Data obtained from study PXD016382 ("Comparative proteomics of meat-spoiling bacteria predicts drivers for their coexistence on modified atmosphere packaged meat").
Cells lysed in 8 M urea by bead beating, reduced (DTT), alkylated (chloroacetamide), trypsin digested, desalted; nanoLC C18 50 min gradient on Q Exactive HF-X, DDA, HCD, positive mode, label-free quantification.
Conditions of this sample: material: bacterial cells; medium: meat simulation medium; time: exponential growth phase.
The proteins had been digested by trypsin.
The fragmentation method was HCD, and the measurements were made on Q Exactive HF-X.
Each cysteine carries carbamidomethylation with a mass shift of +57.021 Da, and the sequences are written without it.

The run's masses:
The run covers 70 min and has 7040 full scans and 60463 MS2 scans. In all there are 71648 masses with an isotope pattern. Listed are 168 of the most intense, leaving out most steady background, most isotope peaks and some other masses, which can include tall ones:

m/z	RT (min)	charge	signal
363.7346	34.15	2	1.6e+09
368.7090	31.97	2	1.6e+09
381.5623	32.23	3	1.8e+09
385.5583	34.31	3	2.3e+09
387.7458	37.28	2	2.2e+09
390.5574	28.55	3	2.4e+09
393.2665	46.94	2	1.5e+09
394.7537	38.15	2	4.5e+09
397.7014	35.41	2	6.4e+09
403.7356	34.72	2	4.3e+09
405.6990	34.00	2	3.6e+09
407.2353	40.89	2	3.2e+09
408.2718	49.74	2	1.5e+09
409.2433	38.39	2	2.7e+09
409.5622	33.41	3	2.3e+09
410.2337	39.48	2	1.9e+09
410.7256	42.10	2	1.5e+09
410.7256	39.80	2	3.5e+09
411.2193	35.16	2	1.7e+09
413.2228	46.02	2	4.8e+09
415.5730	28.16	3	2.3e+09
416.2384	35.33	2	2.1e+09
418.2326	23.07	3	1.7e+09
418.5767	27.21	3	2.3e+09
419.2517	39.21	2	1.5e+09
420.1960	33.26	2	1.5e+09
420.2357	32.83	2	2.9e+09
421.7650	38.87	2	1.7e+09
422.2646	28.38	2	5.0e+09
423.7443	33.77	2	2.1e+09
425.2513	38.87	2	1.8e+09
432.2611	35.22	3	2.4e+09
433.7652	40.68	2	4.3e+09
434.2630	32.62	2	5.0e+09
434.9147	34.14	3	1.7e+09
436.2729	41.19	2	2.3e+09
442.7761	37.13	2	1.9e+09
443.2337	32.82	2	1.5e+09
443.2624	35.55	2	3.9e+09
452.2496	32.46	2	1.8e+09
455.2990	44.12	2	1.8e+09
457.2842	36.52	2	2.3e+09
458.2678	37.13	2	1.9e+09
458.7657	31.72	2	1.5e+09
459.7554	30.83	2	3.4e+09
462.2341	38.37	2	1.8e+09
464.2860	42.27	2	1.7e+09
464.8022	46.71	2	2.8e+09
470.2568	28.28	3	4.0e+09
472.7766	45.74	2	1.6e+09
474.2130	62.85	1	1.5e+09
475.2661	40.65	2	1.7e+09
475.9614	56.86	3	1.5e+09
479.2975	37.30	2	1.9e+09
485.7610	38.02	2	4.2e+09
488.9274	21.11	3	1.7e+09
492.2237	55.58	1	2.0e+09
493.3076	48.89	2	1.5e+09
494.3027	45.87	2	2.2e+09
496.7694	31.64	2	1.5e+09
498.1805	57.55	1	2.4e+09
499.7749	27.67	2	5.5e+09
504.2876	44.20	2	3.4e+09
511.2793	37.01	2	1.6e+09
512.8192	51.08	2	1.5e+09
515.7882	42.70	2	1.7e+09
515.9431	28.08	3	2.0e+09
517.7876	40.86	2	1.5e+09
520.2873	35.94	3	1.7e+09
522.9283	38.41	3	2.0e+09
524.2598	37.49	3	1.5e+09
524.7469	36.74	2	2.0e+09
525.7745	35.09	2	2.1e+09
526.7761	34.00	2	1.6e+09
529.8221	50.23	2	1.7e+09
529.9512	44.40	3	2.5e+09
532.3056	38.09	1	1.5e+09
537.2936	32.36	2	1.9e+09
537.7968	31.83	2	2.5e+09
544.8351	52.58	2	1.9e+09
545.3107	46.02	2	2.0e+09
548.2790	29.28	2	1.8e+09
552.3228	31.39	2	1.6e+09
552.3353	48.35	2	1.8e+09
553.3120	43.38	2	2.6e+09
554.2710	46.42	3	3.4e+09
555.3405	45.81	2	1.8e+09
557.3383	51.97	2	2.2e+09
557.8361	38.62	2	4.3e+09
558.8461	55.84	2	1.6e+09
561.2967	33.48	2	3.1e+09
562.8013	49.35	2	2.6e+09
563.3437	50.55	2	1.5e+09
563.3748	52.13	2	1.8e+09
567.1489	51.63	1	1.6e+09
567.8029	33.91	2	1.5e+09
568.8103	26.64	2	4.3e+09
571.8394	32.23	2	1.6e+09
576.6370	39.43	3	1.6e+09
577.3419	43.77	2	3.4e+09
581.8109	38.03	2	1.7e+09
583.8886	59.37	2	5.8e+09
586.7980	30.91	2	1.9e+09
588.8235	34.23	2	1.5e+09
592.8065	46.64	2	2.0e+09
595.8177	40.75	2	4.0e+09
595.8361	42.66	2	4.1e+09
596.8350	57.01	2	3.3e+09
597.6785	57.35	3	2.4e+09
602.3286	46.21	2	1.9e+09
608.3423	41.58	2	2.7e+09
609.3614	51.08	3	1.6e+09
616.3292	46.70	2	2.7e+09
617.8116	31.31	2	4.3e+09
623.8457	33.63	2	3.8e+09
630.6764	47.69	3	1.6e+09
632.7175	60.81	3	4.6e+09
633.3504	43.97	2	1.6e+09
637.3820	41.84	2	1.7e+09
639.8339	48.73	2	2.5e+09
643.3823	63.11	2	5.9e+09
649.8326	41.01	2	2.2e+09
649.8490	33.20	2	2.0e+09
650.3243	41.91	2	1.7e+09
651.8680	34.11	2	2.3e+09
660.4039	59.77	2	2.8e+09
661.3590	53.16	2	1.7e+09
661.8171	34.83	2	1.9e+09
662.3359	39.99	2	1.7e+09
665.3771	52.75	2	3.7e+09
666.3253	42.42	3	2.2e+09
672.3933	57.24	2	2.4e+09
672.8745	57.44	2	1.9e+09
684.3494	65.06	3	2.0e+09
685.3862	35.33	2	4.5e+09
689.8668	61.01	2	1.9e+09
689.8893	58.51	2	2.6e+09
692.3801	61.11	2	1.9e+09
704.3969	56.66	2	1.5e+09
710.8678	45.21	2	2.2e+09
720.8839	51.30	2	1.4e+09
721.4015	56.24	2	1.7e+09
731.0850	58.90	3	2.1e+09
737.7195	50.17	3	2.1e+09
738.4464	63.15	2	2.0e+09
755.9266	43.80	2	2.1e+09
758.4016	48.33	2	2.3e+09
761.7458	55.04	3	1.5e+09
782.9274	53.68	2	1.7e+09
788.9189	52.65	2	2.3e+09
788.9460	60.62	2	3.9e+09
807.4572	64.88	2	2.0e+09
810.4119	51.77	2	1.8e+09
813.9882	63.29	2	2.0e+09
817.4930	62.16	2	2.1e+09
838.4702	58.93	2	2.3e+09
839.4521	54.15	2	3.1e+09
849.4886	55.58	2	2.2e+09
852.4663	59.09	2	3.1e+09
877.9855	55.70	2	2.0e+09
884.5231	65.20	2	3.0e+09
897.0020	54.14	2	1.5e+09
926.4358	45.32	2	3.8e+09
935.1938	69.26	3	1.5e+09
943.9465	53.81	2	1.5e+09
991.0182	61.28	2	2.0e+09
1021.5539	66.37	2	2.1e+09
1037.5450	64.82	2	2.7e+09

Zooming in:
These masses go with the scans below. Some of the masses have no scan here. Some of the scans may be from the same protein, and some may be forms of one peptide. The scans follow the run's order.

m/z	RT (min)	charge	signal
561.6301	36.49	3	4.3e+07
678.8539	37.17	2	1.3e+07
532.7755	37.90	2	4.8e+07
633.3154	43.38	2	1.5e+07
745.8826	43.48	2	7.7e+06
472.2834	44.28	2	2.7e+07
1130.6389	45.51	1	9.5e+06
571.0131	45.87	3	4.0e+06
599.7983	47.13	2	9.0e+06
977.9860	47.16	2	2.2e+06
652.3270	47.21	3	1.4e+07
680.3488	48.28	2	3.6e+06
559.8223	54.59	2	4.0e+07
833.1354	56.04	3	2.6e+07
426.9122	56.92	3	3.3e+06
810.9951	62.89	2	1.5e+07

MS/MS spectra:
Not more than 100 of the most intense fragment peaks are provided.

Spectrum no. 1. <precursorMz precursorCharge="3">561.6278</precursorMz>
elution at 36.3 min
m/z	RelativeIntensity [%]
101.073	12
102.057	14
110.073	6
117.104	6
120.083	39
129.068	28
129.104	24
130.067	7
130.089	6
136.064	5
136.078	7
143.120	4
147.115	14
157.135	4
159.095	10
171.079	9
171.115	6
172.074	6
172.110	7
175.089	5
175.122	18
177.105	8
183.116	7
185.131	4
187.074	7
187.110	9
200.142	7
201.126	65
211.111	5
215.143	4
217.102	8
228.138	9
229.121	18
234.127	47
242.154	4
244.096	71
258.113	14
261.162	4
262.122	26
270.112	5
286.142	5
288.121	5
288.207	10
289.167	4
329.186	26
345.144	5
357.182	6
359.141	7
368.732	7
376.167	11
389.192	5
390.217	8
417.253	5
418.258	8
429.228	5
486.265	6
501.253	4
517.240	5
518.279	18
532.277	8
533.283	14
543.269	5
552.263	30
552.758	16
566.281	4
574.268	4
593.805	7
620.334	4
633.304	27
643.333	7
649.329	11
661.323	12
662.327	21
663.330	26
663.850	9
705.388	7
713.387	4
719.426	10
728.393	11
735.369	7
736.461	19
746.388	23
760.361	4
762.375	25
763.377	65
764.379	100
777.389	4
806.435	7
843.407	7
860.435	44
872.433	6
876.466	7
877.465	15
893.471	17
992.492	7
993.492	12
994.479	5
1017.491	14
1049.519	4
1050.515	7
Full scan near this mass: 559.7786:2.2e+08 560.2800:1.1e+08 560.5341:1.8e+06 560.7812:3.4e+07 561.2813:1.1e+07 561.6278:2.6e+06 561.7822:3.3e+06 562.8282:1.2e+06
Ion assignments: 147.115 is y1, 719.426 is y6, 620.334 is y11^2+, 663.850 is y12^2+, 713.387 is y13^2+, 129.068 is b2, 258.113 is b3, 357.182 is b4, 129.104 is y1-18, 130.089 is y1-17, 760.361 is b15-17^2+, 101.073 is a2, 329.186 is a4, 102.057 is E immonium, 120.083 is F immonium
Call: AGEVSGFTTNPSLM[Oxidation]KK
Assignment confidence: 90%
From: Putative transaldolase (BTBSAS_120033, A0A2X0QHE5)

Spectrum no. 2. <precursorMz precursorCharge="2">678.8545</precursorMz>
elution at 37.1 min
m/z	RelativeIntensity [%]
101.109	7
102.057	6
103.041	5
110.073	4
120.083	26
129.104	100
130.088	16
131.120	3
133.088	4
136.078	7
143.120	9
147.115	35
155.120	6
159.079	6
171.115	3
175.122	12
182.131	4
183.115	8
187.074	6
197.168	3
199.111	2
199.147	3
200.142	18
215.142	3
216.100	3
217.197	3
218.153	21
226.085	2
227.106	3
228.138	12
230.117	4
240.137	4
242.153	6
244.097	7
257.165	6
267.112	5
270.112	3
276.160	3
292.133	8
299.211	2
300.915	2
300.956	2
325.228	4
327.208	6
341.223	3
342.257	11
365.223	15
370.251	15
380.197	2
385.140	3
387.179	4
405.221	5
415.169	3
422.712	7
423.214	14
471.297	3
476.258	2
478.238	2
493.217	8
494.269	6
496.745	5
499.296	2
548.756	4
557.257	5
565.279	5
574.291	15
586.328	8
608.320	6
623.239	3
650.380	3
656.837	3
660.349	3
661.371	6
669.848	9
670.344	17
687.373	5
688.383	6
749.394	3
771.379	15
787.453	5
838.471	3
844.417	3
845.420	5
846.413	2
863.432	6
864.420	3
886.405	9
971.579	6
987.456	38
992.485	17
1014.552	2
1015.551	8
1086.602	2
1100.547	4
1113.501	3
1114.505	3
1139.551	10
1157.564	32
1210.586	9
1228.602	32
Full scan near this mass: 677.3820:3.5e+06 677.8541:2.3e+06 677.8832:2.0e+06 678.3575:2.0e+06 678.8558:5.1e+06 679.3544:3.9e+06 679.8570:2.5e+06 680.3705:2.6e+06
Ion assignments: 147.115 is y1, 218.153 is y2, 365.223 is y3, 494.269 is y4, 771.379 is y6, 886.405 is y7, 987.456 is y8, 1100.547 is y9, 1157.564 is y10, 1228.602 is y11, 200.142 is b2, 257.165 is b3, 370.251 is b4, 471.297 is b5, 586.328 is b6, 749.394 is b7, 863.432 is b8, 992.485 is b9, 496.745 is b9^2+, 1139.551 is b10, 1210.586 is b11, 129.104 is y1-18, 130.088 is y1-17, 476.258 is y4-18, 182.131 is b2-18, 183.115 is b2-17, 240.137 is b3-17, 845.420 is b8-18, 846.413 is b8-17, 423.214 is b8-18^2+, 101.109 is a1, 342.257 is a4, 669.848 is parent-18^2+, 670.344 is parent-17^2+, 143.120 is int. GI-28, 171.115 is int. GI, 215.142 is int. IT, 216.100 is int. NE-28, 226.085 is int. NE-18, 242.153 is int. AGI, 244.097 is int. NE, 102.057 is E immonium, 120.083 is F immonium, 136.078 is Y immonium
Call: KAGITDYNEFAK
Assignment confidence: 99%
From: Putative transaldolase (BTBSAS_120033, A0A2X0QHE5)

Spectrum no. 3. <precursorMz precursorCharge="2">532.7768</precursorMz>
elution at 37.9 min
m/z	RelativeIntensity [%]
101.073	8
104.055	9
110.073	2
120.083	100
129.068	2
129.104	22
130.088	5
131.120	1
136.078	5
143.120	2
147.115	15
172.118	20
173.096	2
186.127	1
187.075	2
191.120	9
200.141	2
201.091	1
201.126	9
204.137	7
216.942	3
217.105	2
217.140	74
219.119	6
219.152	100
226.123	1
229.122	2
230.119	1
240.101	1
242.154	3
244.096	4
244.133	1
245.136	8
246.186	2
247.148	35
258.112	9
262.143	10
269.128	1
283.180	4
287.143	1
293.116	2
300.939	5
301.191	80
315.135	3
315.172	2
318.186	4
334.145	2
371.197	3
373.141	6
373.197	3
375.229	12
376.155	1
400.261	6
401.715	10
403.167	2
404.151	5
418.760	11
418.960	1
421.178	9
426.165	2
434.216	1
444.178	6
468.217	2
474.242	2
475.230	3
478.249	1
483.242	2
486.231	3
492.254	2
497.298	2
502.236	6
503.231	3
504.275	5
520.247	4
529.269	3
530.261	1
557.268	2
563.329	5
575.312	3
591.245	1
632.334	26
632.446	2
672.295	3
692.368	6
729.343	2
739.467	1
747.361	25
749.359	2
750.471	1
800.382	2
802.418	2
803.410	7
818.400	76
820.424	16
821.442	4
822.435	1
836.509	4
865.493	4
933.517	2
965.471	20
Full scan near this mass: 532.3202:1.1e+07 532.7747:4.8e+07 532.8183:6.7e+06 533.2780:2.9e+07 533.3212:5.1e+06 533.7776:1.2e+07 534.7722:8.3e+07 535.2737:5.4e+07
Ion assignments: 147.115 is y1, 262.143 is y2, 375.229 is y3, 504.275 is y4, 575.312 is y5, 632.334 is y6, 747.361 is y7, 818.400 is y8, 965.471 is y9, 483.242 is y9^2+, 247.148 is b2, 318.186 is b3, 803.410 is b8, 129.104 is y1-18, 130.088 is y1-17, 244.133 is y2-18, 800.382 is y8-18, 219.152 is a2, 101.073 is int. GA-28, 129.068 is int. GA, 173.096 is int. AE-28, 187.075 is int. AD, 201.091 is int. AE, 201.126 is int. LD-28, 229.122 is int. LD, 240.101 is int. GAE-18, 244.096 is int. ADG, 258.112 is int. GAE, 315.135 is int. ADGA, 334.145 is int. FAD, 371.197 is int. GAEL, 373.141 is int. DGAE, 120.083 is F immonium
Call: VFADGAELDK
Assignment confidence: 99%
From: Putative transaldolase (BTBSAS_120033, A0A2X0QHE5)

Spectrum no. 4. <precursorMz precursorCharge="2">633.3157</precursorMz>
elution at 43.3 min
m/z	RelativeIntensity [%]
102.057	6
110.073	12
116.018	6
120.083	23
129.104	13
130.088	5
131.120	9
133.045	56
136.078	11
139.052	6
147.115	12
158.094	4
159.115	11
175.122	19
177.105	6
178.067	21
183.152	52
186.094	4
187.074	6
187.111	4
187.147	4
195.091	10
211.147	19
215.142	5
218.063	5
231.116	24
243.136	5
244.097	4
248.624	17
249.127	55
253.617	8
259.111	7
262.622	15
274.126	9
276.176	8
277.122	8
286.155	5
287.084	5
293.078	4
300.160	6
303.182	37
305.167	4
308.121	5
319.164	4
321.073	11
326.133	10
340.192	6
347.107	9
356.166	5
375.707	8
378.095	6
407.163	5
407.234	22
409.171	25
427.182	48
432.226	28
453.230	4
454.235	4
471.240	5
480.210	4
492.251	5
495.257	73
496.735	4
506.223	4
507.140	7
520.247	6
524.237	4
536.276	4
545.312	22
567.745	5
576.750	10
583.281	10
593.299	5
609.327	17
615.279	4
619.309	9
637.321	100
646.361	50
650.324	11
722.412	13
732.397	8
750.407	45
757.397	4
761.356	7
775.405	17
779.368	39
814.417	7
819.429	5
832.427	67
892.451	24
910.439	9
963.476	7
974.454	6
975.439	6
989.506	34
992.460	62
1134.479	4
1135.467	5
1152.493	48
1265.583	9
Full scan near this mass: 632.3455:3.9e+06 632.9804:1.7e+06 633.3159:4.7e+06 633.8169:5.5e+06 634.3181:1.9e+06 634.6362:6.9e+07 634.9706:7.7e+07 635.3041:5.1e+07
Ion assignments: 147.115 is y1, 407.234 is y3, 536.276 is y4, 650.324 is y5, 779.368 is y6, 892.451 is y7, 989.506 is y8, 495.257 is y8^2+, 277.122 is b2, 129.104 is y1-18, 130.088 is y1-17, 761.356 is y6-18, 259.111 is b2-18, 356.166 is b3-18, 102.057 is a1, 249.127 is a2, 340.192 is int. PIE, 454.235 is int. PIEN, 583.281 is int. PIENE, 120.083 is F immonium, 136.078 is Y immonium
Call: EFPIENEPYK
Assignment confidence: 99%
From: Cytosine-specific methyltransferase (sau3AIM, A0A2X0R2F6)

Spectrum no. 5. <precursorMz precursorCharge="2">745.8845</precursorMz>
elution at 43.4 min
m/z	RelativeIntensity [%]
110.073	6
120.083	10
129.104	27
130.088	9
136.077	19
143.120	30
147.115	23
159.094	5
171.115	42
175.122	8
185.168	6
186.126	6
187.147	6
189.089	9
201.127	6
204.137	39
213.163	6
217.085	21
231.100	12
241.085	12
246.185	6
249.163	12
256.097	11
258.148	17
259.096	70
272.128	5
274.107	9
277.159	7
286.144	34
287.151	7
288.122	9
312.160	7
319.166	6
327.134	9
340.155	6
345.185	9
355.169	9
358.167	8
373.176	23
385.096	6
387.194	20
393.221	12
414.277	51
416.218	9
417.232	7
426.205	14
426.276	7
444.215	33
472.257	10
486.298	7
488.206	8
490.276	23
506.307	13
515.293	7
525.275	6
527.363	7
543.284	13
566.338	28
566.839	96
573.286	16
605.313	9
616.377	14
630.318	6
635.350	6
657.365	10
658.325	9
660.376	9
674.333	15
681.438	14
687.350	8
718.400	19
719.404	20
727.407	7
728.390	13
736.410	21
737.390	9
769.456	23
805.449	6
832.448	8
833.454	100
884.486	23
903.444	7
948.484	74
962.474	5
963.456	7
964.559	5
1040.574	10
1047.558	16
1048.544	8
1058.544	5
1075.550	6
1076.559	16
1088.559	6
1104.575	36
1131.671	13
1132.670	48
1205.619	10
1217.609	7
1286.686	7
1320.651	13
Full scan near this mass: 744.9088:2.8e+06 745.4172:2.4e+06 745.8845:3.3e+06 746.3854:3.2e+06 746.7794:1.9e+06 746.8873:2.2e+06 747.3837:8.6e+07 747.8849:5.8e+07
Ion assignments: 147.115 is y1, 246.185 is y2, 393.221 is y3, 506.307 is y4, 635.350 is y5, 833.454 is y7, 417.232 is y7^2+, 948.484 is y8, 1047.558 is y9, 1104.575 is y10, 1205.619 is y11, 1320.651 is y12, 171.115 is b2, 286.144 is b3, 387.194 is b4, 444.215 is b5, 543.284 is b6, 129.104 is y1-18, 130.088 is y1-17, 769.456 is y7-64, 884.486 is y8-64, 1040.574 is y10-64, 687.350 is y13-18^2+, 426.205 is b5-18, 525.275 is b6-18, 143.120 is a2, 258.148 is a3, 416.218 is a5, 515.293 is a6, 256.097 is int. DTG-18, 272.128 is int. GVD, 274.107 is int. DTG, 288.122 is int. ADT, 312.160 is int. VDP, 373.176 is int. DTGV
Call: VADTGVDPTELM[Oxidation]VK
Assignment confidence: 99%
From: Putative transaldolase (BTBSAS_120033, A0A2X0QHE5)
Apparently also in the isolation window: EEVPAGEHIIPIGK [z=2] - 204.137 is y2, 259.096 is b2, 358.167 is b3, 414.277 is y4, 527.363 is y5, 962.474 is b9, 1075.550 is b10, 1131.671 is y11

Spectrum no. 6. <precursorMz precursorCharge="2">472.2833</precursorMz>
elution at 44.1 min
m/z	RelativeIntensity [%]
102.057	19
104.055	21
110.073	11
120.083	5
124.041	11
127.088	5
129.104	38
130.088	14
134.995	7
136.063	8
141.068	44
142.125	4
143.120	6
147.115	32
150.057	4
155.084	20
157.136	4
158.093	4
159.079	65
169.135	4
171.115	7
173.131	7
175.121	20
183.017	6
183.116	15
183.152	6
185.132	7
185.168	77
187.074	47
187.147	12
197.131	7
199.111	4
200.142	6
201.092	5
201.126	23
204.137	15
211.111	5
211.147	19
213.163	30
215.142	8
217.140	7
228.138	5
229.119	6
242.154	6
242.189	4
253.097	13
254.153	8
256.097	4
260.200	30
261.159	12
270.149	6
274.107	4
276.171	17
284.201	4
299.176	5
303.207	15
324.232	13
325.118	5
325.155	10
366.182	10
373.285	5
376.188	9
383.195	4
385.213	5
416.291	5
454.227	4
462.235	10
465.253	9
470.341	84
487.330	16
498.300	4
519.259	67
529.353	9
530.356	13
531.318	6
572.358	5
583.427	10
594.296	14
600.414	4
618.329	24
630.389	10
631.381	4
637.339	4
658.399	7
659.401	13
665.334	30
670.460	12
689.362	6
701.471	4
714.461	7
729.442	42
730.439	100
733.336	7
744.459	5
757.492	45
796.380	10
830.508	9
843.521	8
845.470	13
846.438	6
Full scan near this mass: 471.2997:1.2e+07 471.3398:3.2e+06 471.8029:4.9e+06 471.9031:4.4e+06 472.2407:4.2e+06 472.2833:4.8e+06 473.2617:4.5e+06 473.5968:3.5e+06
Ion assignments: 147.115 is y1, 260.200 is y2, 373.285 is y3, 470.341 is y4, 583.427 is y5, 670.460 is y6, 757.492 is y7, 187.074 is b2, 274.107 is b3, 129.104 is y1-18, 130.088 is y1-17, 242.189 is y2-18, 256.097 is b3-18, 159.079 is a2, 324.232 is int. IPL, 385.213 is int. SSIP, 102.057 is E immonium
Call: GESSIPLIK
Assignment confidence: 99%
From: Putative transaldolase (BTBSAS_120033, A0A2X0QHE5)

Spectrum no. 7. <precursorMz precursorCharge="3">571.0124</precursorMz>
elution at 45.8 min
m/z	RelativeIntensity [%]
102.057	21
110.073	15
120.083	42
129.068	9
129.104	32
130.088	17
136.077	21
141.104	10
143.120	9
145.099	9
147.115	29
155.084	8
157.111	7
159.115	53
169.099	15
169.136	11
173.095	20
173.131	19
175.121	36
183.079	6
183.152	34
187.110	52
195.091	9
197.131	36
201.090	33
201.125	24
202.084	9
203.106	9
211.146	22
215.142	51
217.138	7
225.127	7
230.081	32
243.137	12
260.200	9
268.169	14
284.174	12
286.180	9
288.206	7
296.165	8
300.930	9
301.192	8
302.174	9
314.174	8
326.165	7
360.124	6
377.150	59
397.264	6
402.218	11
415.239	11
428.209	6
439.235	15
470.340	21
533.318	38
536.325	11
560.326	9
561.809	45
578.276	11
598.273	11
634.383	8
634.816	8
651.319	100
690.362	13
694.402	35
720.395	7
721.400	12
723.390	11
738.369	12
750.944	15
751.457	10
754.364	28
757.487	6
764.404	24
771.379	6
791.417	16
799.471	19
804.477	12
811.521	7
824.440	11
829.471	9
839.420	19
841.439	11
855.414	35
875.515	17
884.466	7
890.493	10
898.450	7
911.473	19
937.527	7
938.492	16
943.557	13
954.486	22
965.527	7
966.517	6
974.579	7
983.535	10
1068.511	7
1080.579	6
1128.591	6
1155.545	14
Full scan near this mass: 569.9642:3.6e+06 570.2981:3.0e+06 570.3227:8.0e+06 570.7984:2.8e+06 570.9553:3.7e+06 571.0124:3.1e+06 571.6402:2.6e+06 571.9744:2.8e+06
Relative to scan 6, the neutral mass is about 767.46 Da heavier. Recurring here: that scan's y1, y2, y4 and y7.
Ion assignments: 147.115 is y1, 260.200 is y2, 470.340 is y4, 757.487 is y7, 943.557 is y9, 536.325 is y10^2+, 694.402 is y13^2+, 750.944 is y14^2+, 799.471 is y15^2+, 533.318 is y15^3+, 211.146 is b2, 1128.591 is b11, 129.104 is y1-18, 130.088 is y1-17, 183.152 is a2, 102.057 is E immonium
Call: IPITNTKGESSIPLIK
Assignment confidence: 90%
From: Putative transaldolase (BTBSAS_120033, A0A2X0QHE5)
Apparently also in the isolation window: EIAELSDETYYLHK [z=3] - 243.137 is b2, 284.174 is y2, 314.174 is b3, 397.264 is y3, 560.326 is y4, 723.390 is y5, 824.440 is y6, 1068.511 is y8, 1155.545 is y9

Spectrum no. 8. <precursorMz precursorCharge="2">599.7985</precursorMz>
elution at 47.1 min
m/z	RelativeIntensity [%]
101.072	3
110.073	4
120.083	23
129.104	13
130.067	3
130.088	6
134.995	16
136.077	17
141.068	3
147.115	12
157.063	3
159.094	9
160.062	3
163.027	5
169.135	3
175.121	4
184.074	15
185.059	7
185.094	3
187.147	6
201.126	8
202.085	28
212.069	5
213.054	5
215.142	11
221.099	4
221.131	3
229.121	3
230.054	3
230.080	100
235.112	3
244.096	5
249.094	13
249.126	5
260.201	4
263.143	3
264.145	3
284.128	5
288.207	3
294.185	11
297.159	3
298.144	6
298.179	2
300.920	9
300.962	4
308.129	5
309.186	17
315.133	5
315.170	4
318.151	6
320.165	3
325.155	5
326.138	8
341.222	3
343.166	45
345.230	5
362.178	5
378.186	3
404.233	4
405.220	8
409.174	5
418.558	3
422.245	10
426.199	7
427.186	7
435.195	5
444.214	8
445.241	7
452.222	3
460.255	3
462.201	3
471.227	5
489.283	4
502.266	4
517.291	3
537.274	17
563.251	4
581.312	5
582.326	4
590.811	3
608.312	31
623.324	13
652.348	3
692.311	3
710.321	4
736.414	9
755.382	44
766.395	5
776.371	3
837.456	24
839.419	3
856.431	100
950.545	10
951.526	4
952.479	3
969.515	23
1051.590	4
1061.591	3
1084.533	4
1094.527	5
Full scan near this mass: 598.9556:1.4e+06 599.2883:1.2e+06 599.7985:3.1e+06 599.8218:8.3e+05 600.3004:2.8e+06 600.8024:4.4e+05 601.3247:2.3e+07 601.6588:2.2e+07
Ion assignments: 147.115 is y1, 294.185 is y2, 422.245 is y3, 537.274 is y4, 608.312 is y5, 755.382 is y6, 856.431 is y7, 969.515 is y8, 230.080 is b2, 343.166 is b3, 444.214 is b4, 129.104 is y1-18, 130.088 is y1-17, 404.233 is y3-18, 405.220 is y3-17, 212.069 is b2-18, 213.054 is b2-17, 325.155 is b3-18, 326.138 is b3-17, 426.199 is b4-18, 427.186 is b4-17, 202.085 is a2, 315.170 is a3, 187.147 is int. IT-28, 201.126 is int. DI-28, 215.142 is int. IT, 221.131 is int. TF-28, 229.121 is int. DI, 244.096 is int. DQ, 249.126 is int. TF, 315.133 is int. ADQ, 320.165 is int. TFA, 435.195 is int. TFAD, 462.201 is int. FADQ, 101.072 is Q immonium, 120.083 is F immonium
Call: NDITFADQFK
Assignment confidence: 99%
From: Cytosine-specific methyltransferase (sau3AIM, A0A2X0R2F6)
Apparently also in the isolation window: M[Oxidation]TITIYDVAR [z=2] - 175.121 is y1, 249.094 is b2, 345.230 is y3, 362.178 is b3, 460.255 is y4, 623.324 is y5, 736.414 is y6, 837.456 is y7, 950.545 is y8, 1051.590 is y9

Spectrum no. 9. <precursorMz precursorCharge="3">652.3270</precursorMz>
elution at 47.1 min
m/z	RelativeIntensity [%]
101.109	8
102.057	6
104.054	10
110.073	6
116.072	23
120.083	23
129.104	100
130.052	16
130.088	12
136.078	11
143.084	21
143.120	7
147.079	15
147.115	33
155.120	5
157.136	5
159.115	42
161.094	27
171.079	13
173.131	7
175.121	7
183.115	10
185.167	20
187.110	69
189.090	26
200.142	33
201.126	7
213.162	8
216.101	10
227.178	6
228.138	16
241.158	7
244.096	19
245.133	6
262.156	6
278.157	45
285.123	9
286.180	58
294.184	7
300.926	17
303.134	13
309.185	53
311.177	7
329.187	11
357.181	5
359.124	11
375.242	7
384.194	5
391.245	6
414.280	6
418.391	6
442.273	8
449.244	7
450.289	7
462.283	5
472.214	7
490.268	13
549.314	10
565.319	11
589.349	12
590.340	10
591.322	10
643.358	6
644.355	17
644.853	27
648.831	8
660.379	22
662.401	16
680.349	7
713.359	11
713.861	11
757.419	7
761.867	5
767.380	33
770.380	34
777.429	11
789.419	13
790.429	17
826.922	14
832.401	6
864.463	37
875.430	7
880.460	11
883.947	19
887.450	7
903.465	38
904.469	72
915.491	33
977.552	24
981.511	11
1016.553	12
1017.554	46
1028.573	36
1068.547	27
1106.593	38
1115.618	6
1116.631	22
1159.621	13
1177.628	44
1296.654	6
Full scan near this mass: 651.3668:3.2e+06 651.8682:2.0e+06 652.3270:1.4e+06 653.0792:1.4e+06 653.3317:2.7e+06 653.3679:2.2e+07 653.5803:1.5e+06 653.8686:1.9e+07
Ion assignments: 147.115 is y1, 294.184 is y2, 450.289 is y3, 565.319 is y4, 680.349 is y5, 767.380 is y6, 384.194 is y6^2+, 880.460 is y7, 981.511 is y8, 1068.547 is y9, 591.322 is y10^2+, 1296.654 is y11, 648.831 is y11^2+, 713.359 is y12^2+, 770.380 is y13^2+, 826.922 is y14^2+, 883.947 is y15^2+, 189.090 is b2, 303.134 is b3, 129.104 is y1-18, 130.088 is y1-17, 761.867 is y13-17^2+, 875.430 is y15-17^2+, 171.079 is b2-18, 285.123 is b3-18, 161.094 is a2, 311.177 is int. TNL-18, 329.187 is int. TNL, 357.181 is int. LNE, 359.124 is int. NED, 472.214 is int. LNED, 101.109 is K immonium, 102.057 is E immonium, 120.083 is F immonium, 713.861 is y12^2+ isotope
Call: STNLNEDISTISDDRFK
Assignment confidence: 99%
From: Cytosine-specific methyltransferase (sau3AIM, A0A2X0R2F6)
Apparently also in the isolation window: SVVINEAVDLSR [z=2] - 175.121 is y1, 187.110 is b2, 262.156 is y2, 286.180 is b3, 375.242 is y3, 490.268 is y4, 660.379 is y6, 789.419 is y7, 903.465 is y8, 1016.553 is y9, 1115.618 is y10

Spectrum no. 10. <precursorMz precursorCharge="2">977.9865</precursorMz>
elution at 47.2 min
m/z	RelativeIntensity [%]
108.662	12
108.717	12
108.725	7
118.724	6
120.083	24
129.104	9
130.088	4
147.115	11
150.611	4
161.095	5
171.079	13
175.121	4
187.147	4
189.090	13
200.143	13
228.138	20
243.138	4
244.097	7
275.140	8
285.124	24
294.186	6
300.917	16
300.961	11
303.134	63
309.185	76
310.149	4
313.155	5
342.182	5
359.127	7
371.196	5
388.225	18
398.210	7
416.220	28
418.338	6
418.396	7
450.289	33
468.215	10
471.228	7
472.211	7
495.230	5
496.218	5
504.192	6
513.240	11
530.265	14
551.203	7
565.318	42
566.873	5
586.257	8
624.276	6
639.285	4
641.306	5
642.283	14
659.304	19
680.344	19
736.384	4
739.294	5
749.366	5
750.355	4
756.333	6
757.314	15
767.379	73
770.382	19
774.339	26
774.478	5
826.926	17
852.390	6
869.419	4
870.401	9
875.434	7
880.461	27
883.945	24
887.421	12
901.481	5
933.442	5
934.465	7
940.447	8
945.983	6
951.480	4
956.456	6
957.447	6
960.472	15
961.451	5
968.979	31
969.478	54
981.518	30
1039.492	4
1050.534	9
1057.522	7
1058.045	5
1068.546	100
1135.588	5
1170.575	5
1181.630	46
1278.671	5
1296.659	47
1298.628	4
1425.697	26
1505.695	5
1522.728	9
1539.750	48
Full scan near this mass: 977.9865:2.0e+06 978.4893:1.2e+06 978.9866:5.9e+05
Same neutral mass as scan 9, in a different charge state and at about the same time. Shared peaks include scan 9's y6, y7, y8, y9, y11, y13^2+, y14^2+ and y15^2+.
Ion assignments: 147.115 is y1, 294.186 is y2, 450.289 is y3, 565.318 is y4, 680.344 is y5, 767.379 is y6, 880.461 is y7, 981.518 is y8, 1068.546 is y9, 1181.630 is y10, 1296.659 is y11, 1425.697 is y12, 1539.750 is y13, 770.382 is y13^2+, 826.926 is y14^2+, 883.945 is y15^2+, 934.465 is y16^2+, 189.090 is b2, 303.134 is b3, 416.220 is b4, 530.265 is b5, 659.304 is b6, 774.339 is b7, 887.421 is b8, 1505.695 is b14, 129.104 is y1-18, 130.088 is y1-17, 749.366 is y6-18, 750.355 is y6-17, 1050.534 is y9-18, 1522.728 is y13-17, 875.434 is y15-17^2+, 171.079 is b2-18, 285.124 is b3-18, 398.210 is b4-18, 513.240 is b5-17, 641.306 is b6-18, 642.283 is b6-17, 756.333 is b7-18, 757.314 is b7-17, 869.419 is b8-18, 870.401 is b8-17, 956.456 is b9-18, 1170.575 is b11-18, 161.095 is a2, 275.140 is a3, 388.225 is a4, 968.979 is parent-18^2+, 969.478 is parent-17^2+, 200.143 is int. NL-28, 228.138 is int. NL, 244.097 is int. NE, 342.182 is int. NLN, 359.127 is int. NED, 471.228 is int. NLNE, 472.211 is int. LNED, 120.083 is F immonium
Call: STNLNEDISTISDDRFK
Assignment confidence: 99%
From: Cytosine-specific methyltransferase (sau3AIM, A0A2X0R2F6)

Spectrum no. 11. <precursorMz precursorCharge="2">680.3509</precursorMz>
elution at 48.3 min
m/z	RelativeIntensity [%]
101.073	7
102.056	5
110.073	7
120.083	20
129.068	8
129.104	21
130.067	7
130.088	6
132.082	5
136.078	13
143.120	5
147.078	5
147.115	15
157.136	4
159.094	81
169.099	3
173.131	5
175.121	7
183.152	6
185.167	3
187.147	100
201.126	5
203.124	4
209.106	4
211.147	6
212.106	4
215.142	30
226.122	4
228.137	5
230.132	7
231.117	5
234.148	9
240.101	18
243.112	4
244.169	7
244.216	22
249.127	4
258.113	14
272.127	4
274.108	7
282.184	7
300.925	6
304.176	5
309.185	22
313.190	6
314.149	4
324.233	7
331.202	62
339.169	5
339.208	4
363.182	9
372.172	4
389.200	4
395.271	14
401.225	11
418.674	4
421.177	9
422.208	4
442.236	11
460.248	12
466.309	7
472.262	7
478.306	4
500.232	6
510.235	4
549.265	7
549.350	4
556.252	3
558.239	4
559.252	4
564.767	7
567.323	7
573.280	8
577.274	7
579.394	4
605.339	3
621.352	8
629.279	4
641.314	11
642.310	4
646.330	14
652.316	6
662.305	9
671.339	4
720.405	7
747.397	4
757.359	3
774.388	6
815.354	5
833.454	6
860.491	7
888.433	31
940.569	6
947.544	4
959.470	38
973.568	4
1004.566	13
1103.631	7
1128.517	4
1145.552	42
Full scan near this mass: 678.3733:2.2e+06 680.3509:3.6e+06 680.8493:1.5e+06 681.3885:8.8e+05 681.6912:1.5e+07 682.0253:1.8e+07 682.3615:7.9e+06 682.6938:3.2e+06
Ion assignments: 147.115 is y1, 234.148 is y2, 331.202 is y3, 460.248 is y4, 646.330 is y5, 774.388 is y6, 888.433 is y7, 959.470 is y8, 1145.552 is y9, 573.280 is y9^2+, 215.142 is b2, 401.225 is b3, 472.262 is b4, 129.104 is y1-18, 130.088 is y1-17, 313.190 is y3-18, 442.236 is y4-18, 757.359 is y6-17, 564.767 is y9-17^2+, 187.147 is a2, 671.339 is parent-18^2+, 243.112 is int. NQ, 314.149 is int. ANQ, 372.172 is int. WAN, 500.232 is int. WANQ, 558.239 is int. NQWE, 101.073 is Q immonium, 102.056 is E immonium, 159.094 is W immonium
Call: TLWANQWEPSK
Assignment confidence: 99%
From: Cytosine-specific methyltransferase (sau3AIM, A0A2X0R2F6)

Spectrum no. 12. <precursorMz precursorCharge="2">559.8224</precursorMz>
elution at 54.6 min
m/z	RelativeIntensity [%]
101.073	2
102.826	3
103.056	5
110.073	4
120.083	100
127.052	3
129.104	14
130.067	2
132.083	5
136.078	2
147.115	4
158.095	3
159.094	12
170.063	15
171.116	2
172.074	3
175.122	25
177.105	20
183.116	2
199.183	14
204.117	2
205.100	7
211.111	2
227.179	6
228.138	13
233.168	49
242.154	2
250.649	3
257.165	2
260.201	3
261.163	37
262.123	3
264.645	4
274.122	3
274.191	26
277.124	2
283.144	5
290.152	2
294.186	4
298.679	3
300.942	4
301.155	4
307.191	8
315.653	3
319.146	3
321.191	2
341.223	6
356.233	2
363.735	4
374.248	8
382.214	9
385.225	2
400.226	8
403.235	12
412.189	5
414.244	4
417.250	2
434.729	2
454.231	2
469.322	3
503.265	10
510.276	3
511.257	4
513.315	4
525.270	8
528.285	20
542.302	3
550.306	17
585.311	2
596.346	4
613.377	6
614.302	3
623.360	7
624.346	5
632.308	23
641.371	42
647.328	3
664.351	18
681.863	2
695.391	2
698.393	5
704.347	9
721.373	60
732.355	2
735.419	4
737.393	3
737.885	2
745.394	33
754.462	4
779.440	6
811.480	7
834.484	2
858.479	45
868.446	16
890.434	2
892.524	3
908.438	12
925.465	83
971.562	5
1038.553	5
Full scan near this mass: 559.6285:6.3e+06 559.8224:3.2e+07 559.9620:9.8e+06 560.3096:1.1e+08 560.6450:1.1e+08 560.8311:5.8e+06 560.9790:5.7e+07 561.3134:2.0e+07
Ion assignments: 175.122 is y1, 290.152 is y2, 503.265 is y4, 632.308 is y5, 745.394 is y6, 858.479 is y7, 971.562 is y8, 261.163 is b2, 374.248 is b3, 158.095 is y1-17, 614.302 is y5-18, 469.322 is b4-18, 811.480 is b7-18, 233.168 is a2, 120.083 is F immonium
Call: FLLLENVDR
Assignment confidence: 98%
From: Cytosine-specific methyltransferase (sau3AIM, A0A2X0R2F6)
Apparently also in the isolation window: GDKVQLIGFGNFEVR [z=3] - 274.191 is y2, 301.155 is b3, 400.226 is b4, 403.235 is y3, 528.285 is b5, 550.306 is y4, 641.371 is b6, 664.351 is y5, 721.373 is y6, 868.446 is y7, 925.465 is y8, 1038.553 is y9

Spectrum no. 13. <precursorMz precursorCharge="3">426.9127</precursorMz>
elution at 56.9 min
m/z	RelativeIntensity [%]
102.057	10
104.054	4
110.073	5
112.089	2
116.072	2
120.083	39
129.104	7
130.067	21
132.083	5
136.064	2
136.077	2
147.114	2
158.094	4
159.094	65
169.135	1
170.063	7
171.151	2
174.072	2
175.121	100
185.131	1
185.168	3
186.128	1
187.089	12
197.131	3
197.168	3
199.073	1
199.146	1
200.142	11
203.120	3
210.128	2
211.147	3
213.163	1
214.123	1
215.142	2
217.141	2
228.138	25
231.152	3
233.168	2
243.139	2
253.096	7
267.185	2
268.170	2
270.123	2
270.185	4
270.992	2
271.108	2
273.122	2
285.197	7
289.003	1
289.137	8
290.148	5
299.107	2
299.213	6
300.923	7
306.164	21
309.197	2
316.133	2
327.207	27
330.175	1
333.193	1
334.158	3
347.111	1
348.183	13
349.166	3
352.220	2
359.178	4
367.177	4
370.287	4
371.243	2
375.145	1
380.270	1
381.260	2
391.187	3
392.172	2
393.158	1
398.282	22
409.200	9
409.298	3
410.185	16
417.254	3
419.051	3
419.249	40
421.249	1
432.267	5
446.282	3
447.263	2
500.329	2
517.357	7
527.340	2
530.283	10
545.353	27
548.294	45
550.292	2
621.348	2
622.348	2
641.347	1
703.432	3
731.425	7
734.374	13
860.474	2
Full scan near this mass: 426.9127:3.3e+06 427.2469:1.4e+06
Ion assignments: 175.121 is y1, 306.164 is y2, 419.249 is y3, 210.128 is y3^2+, 548.294 is y4, 734.374 is y5, 186.128 is b2, 285.197 is b3, 398.282 is b4, 545.353 is b5, 860.474 is b7, 158.094 is y1-17, 289.137 is y2-17, 530.283 is y4-18, 359.178 is y5-17^2+, 267.185 is b3-18, 268.170 is b3-17, 380.270 is b4-18, 527.340 is b5-18, 370.287 is a4, 517.357 is a5, 185.168 is int. VL-28, 213.163 is int. VL, 215.142 is int. EI-28, 243.139 is int. EI, 270.185 is int. GVL, 316.133 is int. WE, 334.158 is int. FW, 417.254 is int. GVLF, 102.057 is E immonium, 104.054 is M immonium, 112.089 is R-17 immonium, 120.083 is F immonium, 159.094 is W immonium
Call: KGVLFWEIMR
Assignment confidence: 99%
From: Cytosine-specific methyltransferase (sau3AIM, A0A2X0R2F6)

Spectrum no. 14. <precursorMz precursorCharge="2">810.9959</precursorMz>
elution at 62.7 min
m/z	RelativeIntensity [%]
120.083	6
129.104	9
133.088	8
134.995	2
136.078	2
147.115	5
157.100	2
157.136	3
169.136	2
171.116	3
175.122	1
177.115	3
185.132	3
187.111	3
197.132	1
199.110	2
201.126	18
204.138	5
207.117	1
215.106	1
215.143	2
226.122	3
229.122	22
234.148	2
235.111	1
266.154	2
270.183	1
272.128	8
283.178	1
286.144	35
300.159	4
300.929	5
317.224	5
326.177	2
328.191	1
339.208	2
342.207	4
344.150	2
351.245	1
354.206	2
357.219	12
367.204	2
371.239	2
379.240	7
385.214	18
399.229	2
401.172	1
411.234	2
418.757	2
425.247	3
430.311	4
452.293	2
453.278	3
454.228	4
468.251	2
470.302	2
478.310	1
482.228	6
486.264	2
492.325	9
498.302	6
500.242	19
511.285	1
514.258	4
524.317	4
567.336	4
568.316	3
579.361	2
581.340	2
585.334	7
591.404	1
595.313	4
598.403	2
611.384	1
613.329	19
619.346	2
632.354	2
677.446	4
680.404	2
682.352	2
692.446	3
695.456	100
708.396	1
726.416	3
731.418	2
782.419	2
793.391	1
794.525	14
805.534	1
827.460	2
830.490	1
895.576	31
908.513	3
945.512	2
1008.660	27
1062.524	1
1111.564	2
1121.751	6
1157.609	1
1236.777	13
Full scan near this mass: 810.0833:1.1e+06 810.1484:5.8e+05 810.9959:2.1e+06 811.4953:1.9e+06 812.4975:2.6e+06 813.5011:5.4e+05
Ion assignments: 147.115 is y1, 204.138 is y2, 317.224 is y3, 430.311 is y4, 598.403 is y6, 695.456 is y7, 794.525 is y8, 895.576 is y9, 1008.660 is y10, 1121.751 is y11, 1236.777 is y12, 229.122 is b2, 286.144 is b3, 385.214 is b4, 500.242 is b5, 613.329 is b6, 726.416 is b7, 827.460 is b8, 129.104 is y1-18, 187.111 is y2-17, 367.204 is b4-18, 482.228 is b5-18, 595.313 is b6-18, 708.396 is b7-18, 908.513 is b9-18, 201.126 is a2, 357.219 is a4, 585.334 is a6, 157.100 is int. GV, 157.136 is int. AI-28, 169.136 is int. VP-28, 171.116 is int. IG, 185.132 is int. AI, 197.132 is int. VP, 215.106 is int. VD, 215.143 is int. IT, 266.154 is int. PPA, 270.183 is int. IGV, 272.128 is int. GVD, 328.191 is int. VDI, 342.207 is int. DII, 379.240 is int. PPAI, 452.293 is int. PAIIG, 492.325 is int. PPAII
Call: DIGVDIITVPPAIIGK
Assignment confidence: 99%
From: Putative transaldolase (BTBSAS_120033, A0A2X0QHE5)

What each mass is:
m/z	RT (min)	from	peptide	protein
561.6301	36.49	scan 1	AGEVSGFTTNPSLM[Oxidation]KK	Putative transaldolase (A0A2X0QHE5)
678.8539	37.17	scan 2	KAGITDYNEFAK	Putative transaldolase (A0A2X0QHE5)
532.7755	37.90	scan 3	VFADGAELDK	Putative transaldolase (A0A2X0QHE5)
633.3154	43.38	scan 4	EFPIENEPYK	sau3AIM
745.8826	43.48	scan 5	VADTGVDPTELM[Oxidation]VK	Putative transaldolase (A0A2X0QHE5)
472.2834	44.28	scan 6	GESSIPLIK	Putative transaldolase (A0A2X0QHE5)
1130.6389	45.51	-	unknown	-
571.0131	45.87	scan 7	IPITNTKGESSIPLIK	Putative transaldolase (A0A2X0QHE5)
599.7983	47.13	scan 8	NDITFADQFK	sau3AIM
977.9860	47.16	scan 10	STNLNEDISTISDDRFK	sau3AIM
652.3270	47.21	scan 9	STNLNEDISTISDDRFK	sau3AIM
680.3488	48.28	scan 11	TLWANQWEPSK	sau3AIM
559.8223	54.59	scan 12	FLLLENVDR	sau3AIM
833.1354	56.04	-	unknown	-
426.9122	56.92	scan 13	KGVLFWEIMR	sau3AIM
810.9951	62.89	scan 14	DIGVDIITVPPAIIGK	Putative transaldolase (A0A2X0QHE5)

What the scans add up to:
- Scans 1, 2, 3, 5, 6, 7 and 14: 7 peptides of Putative transaldolase (BTBSAS_120033, A0A2X0QHE5). These scans cover residues 7-16, 23-49, 90-105, 147-160 and 189-204 of its 235 residues.
- Scans 4, 8, 9, 10, 11, 12 and 13: 6 peptides of Cytosine-specific methyltransferase (sau3AIM, A0A2X0R2F6). These scans cover residues 32-42, 58-74, 106-115, 124-132, 185-194 and 211-220 of its 404 residues.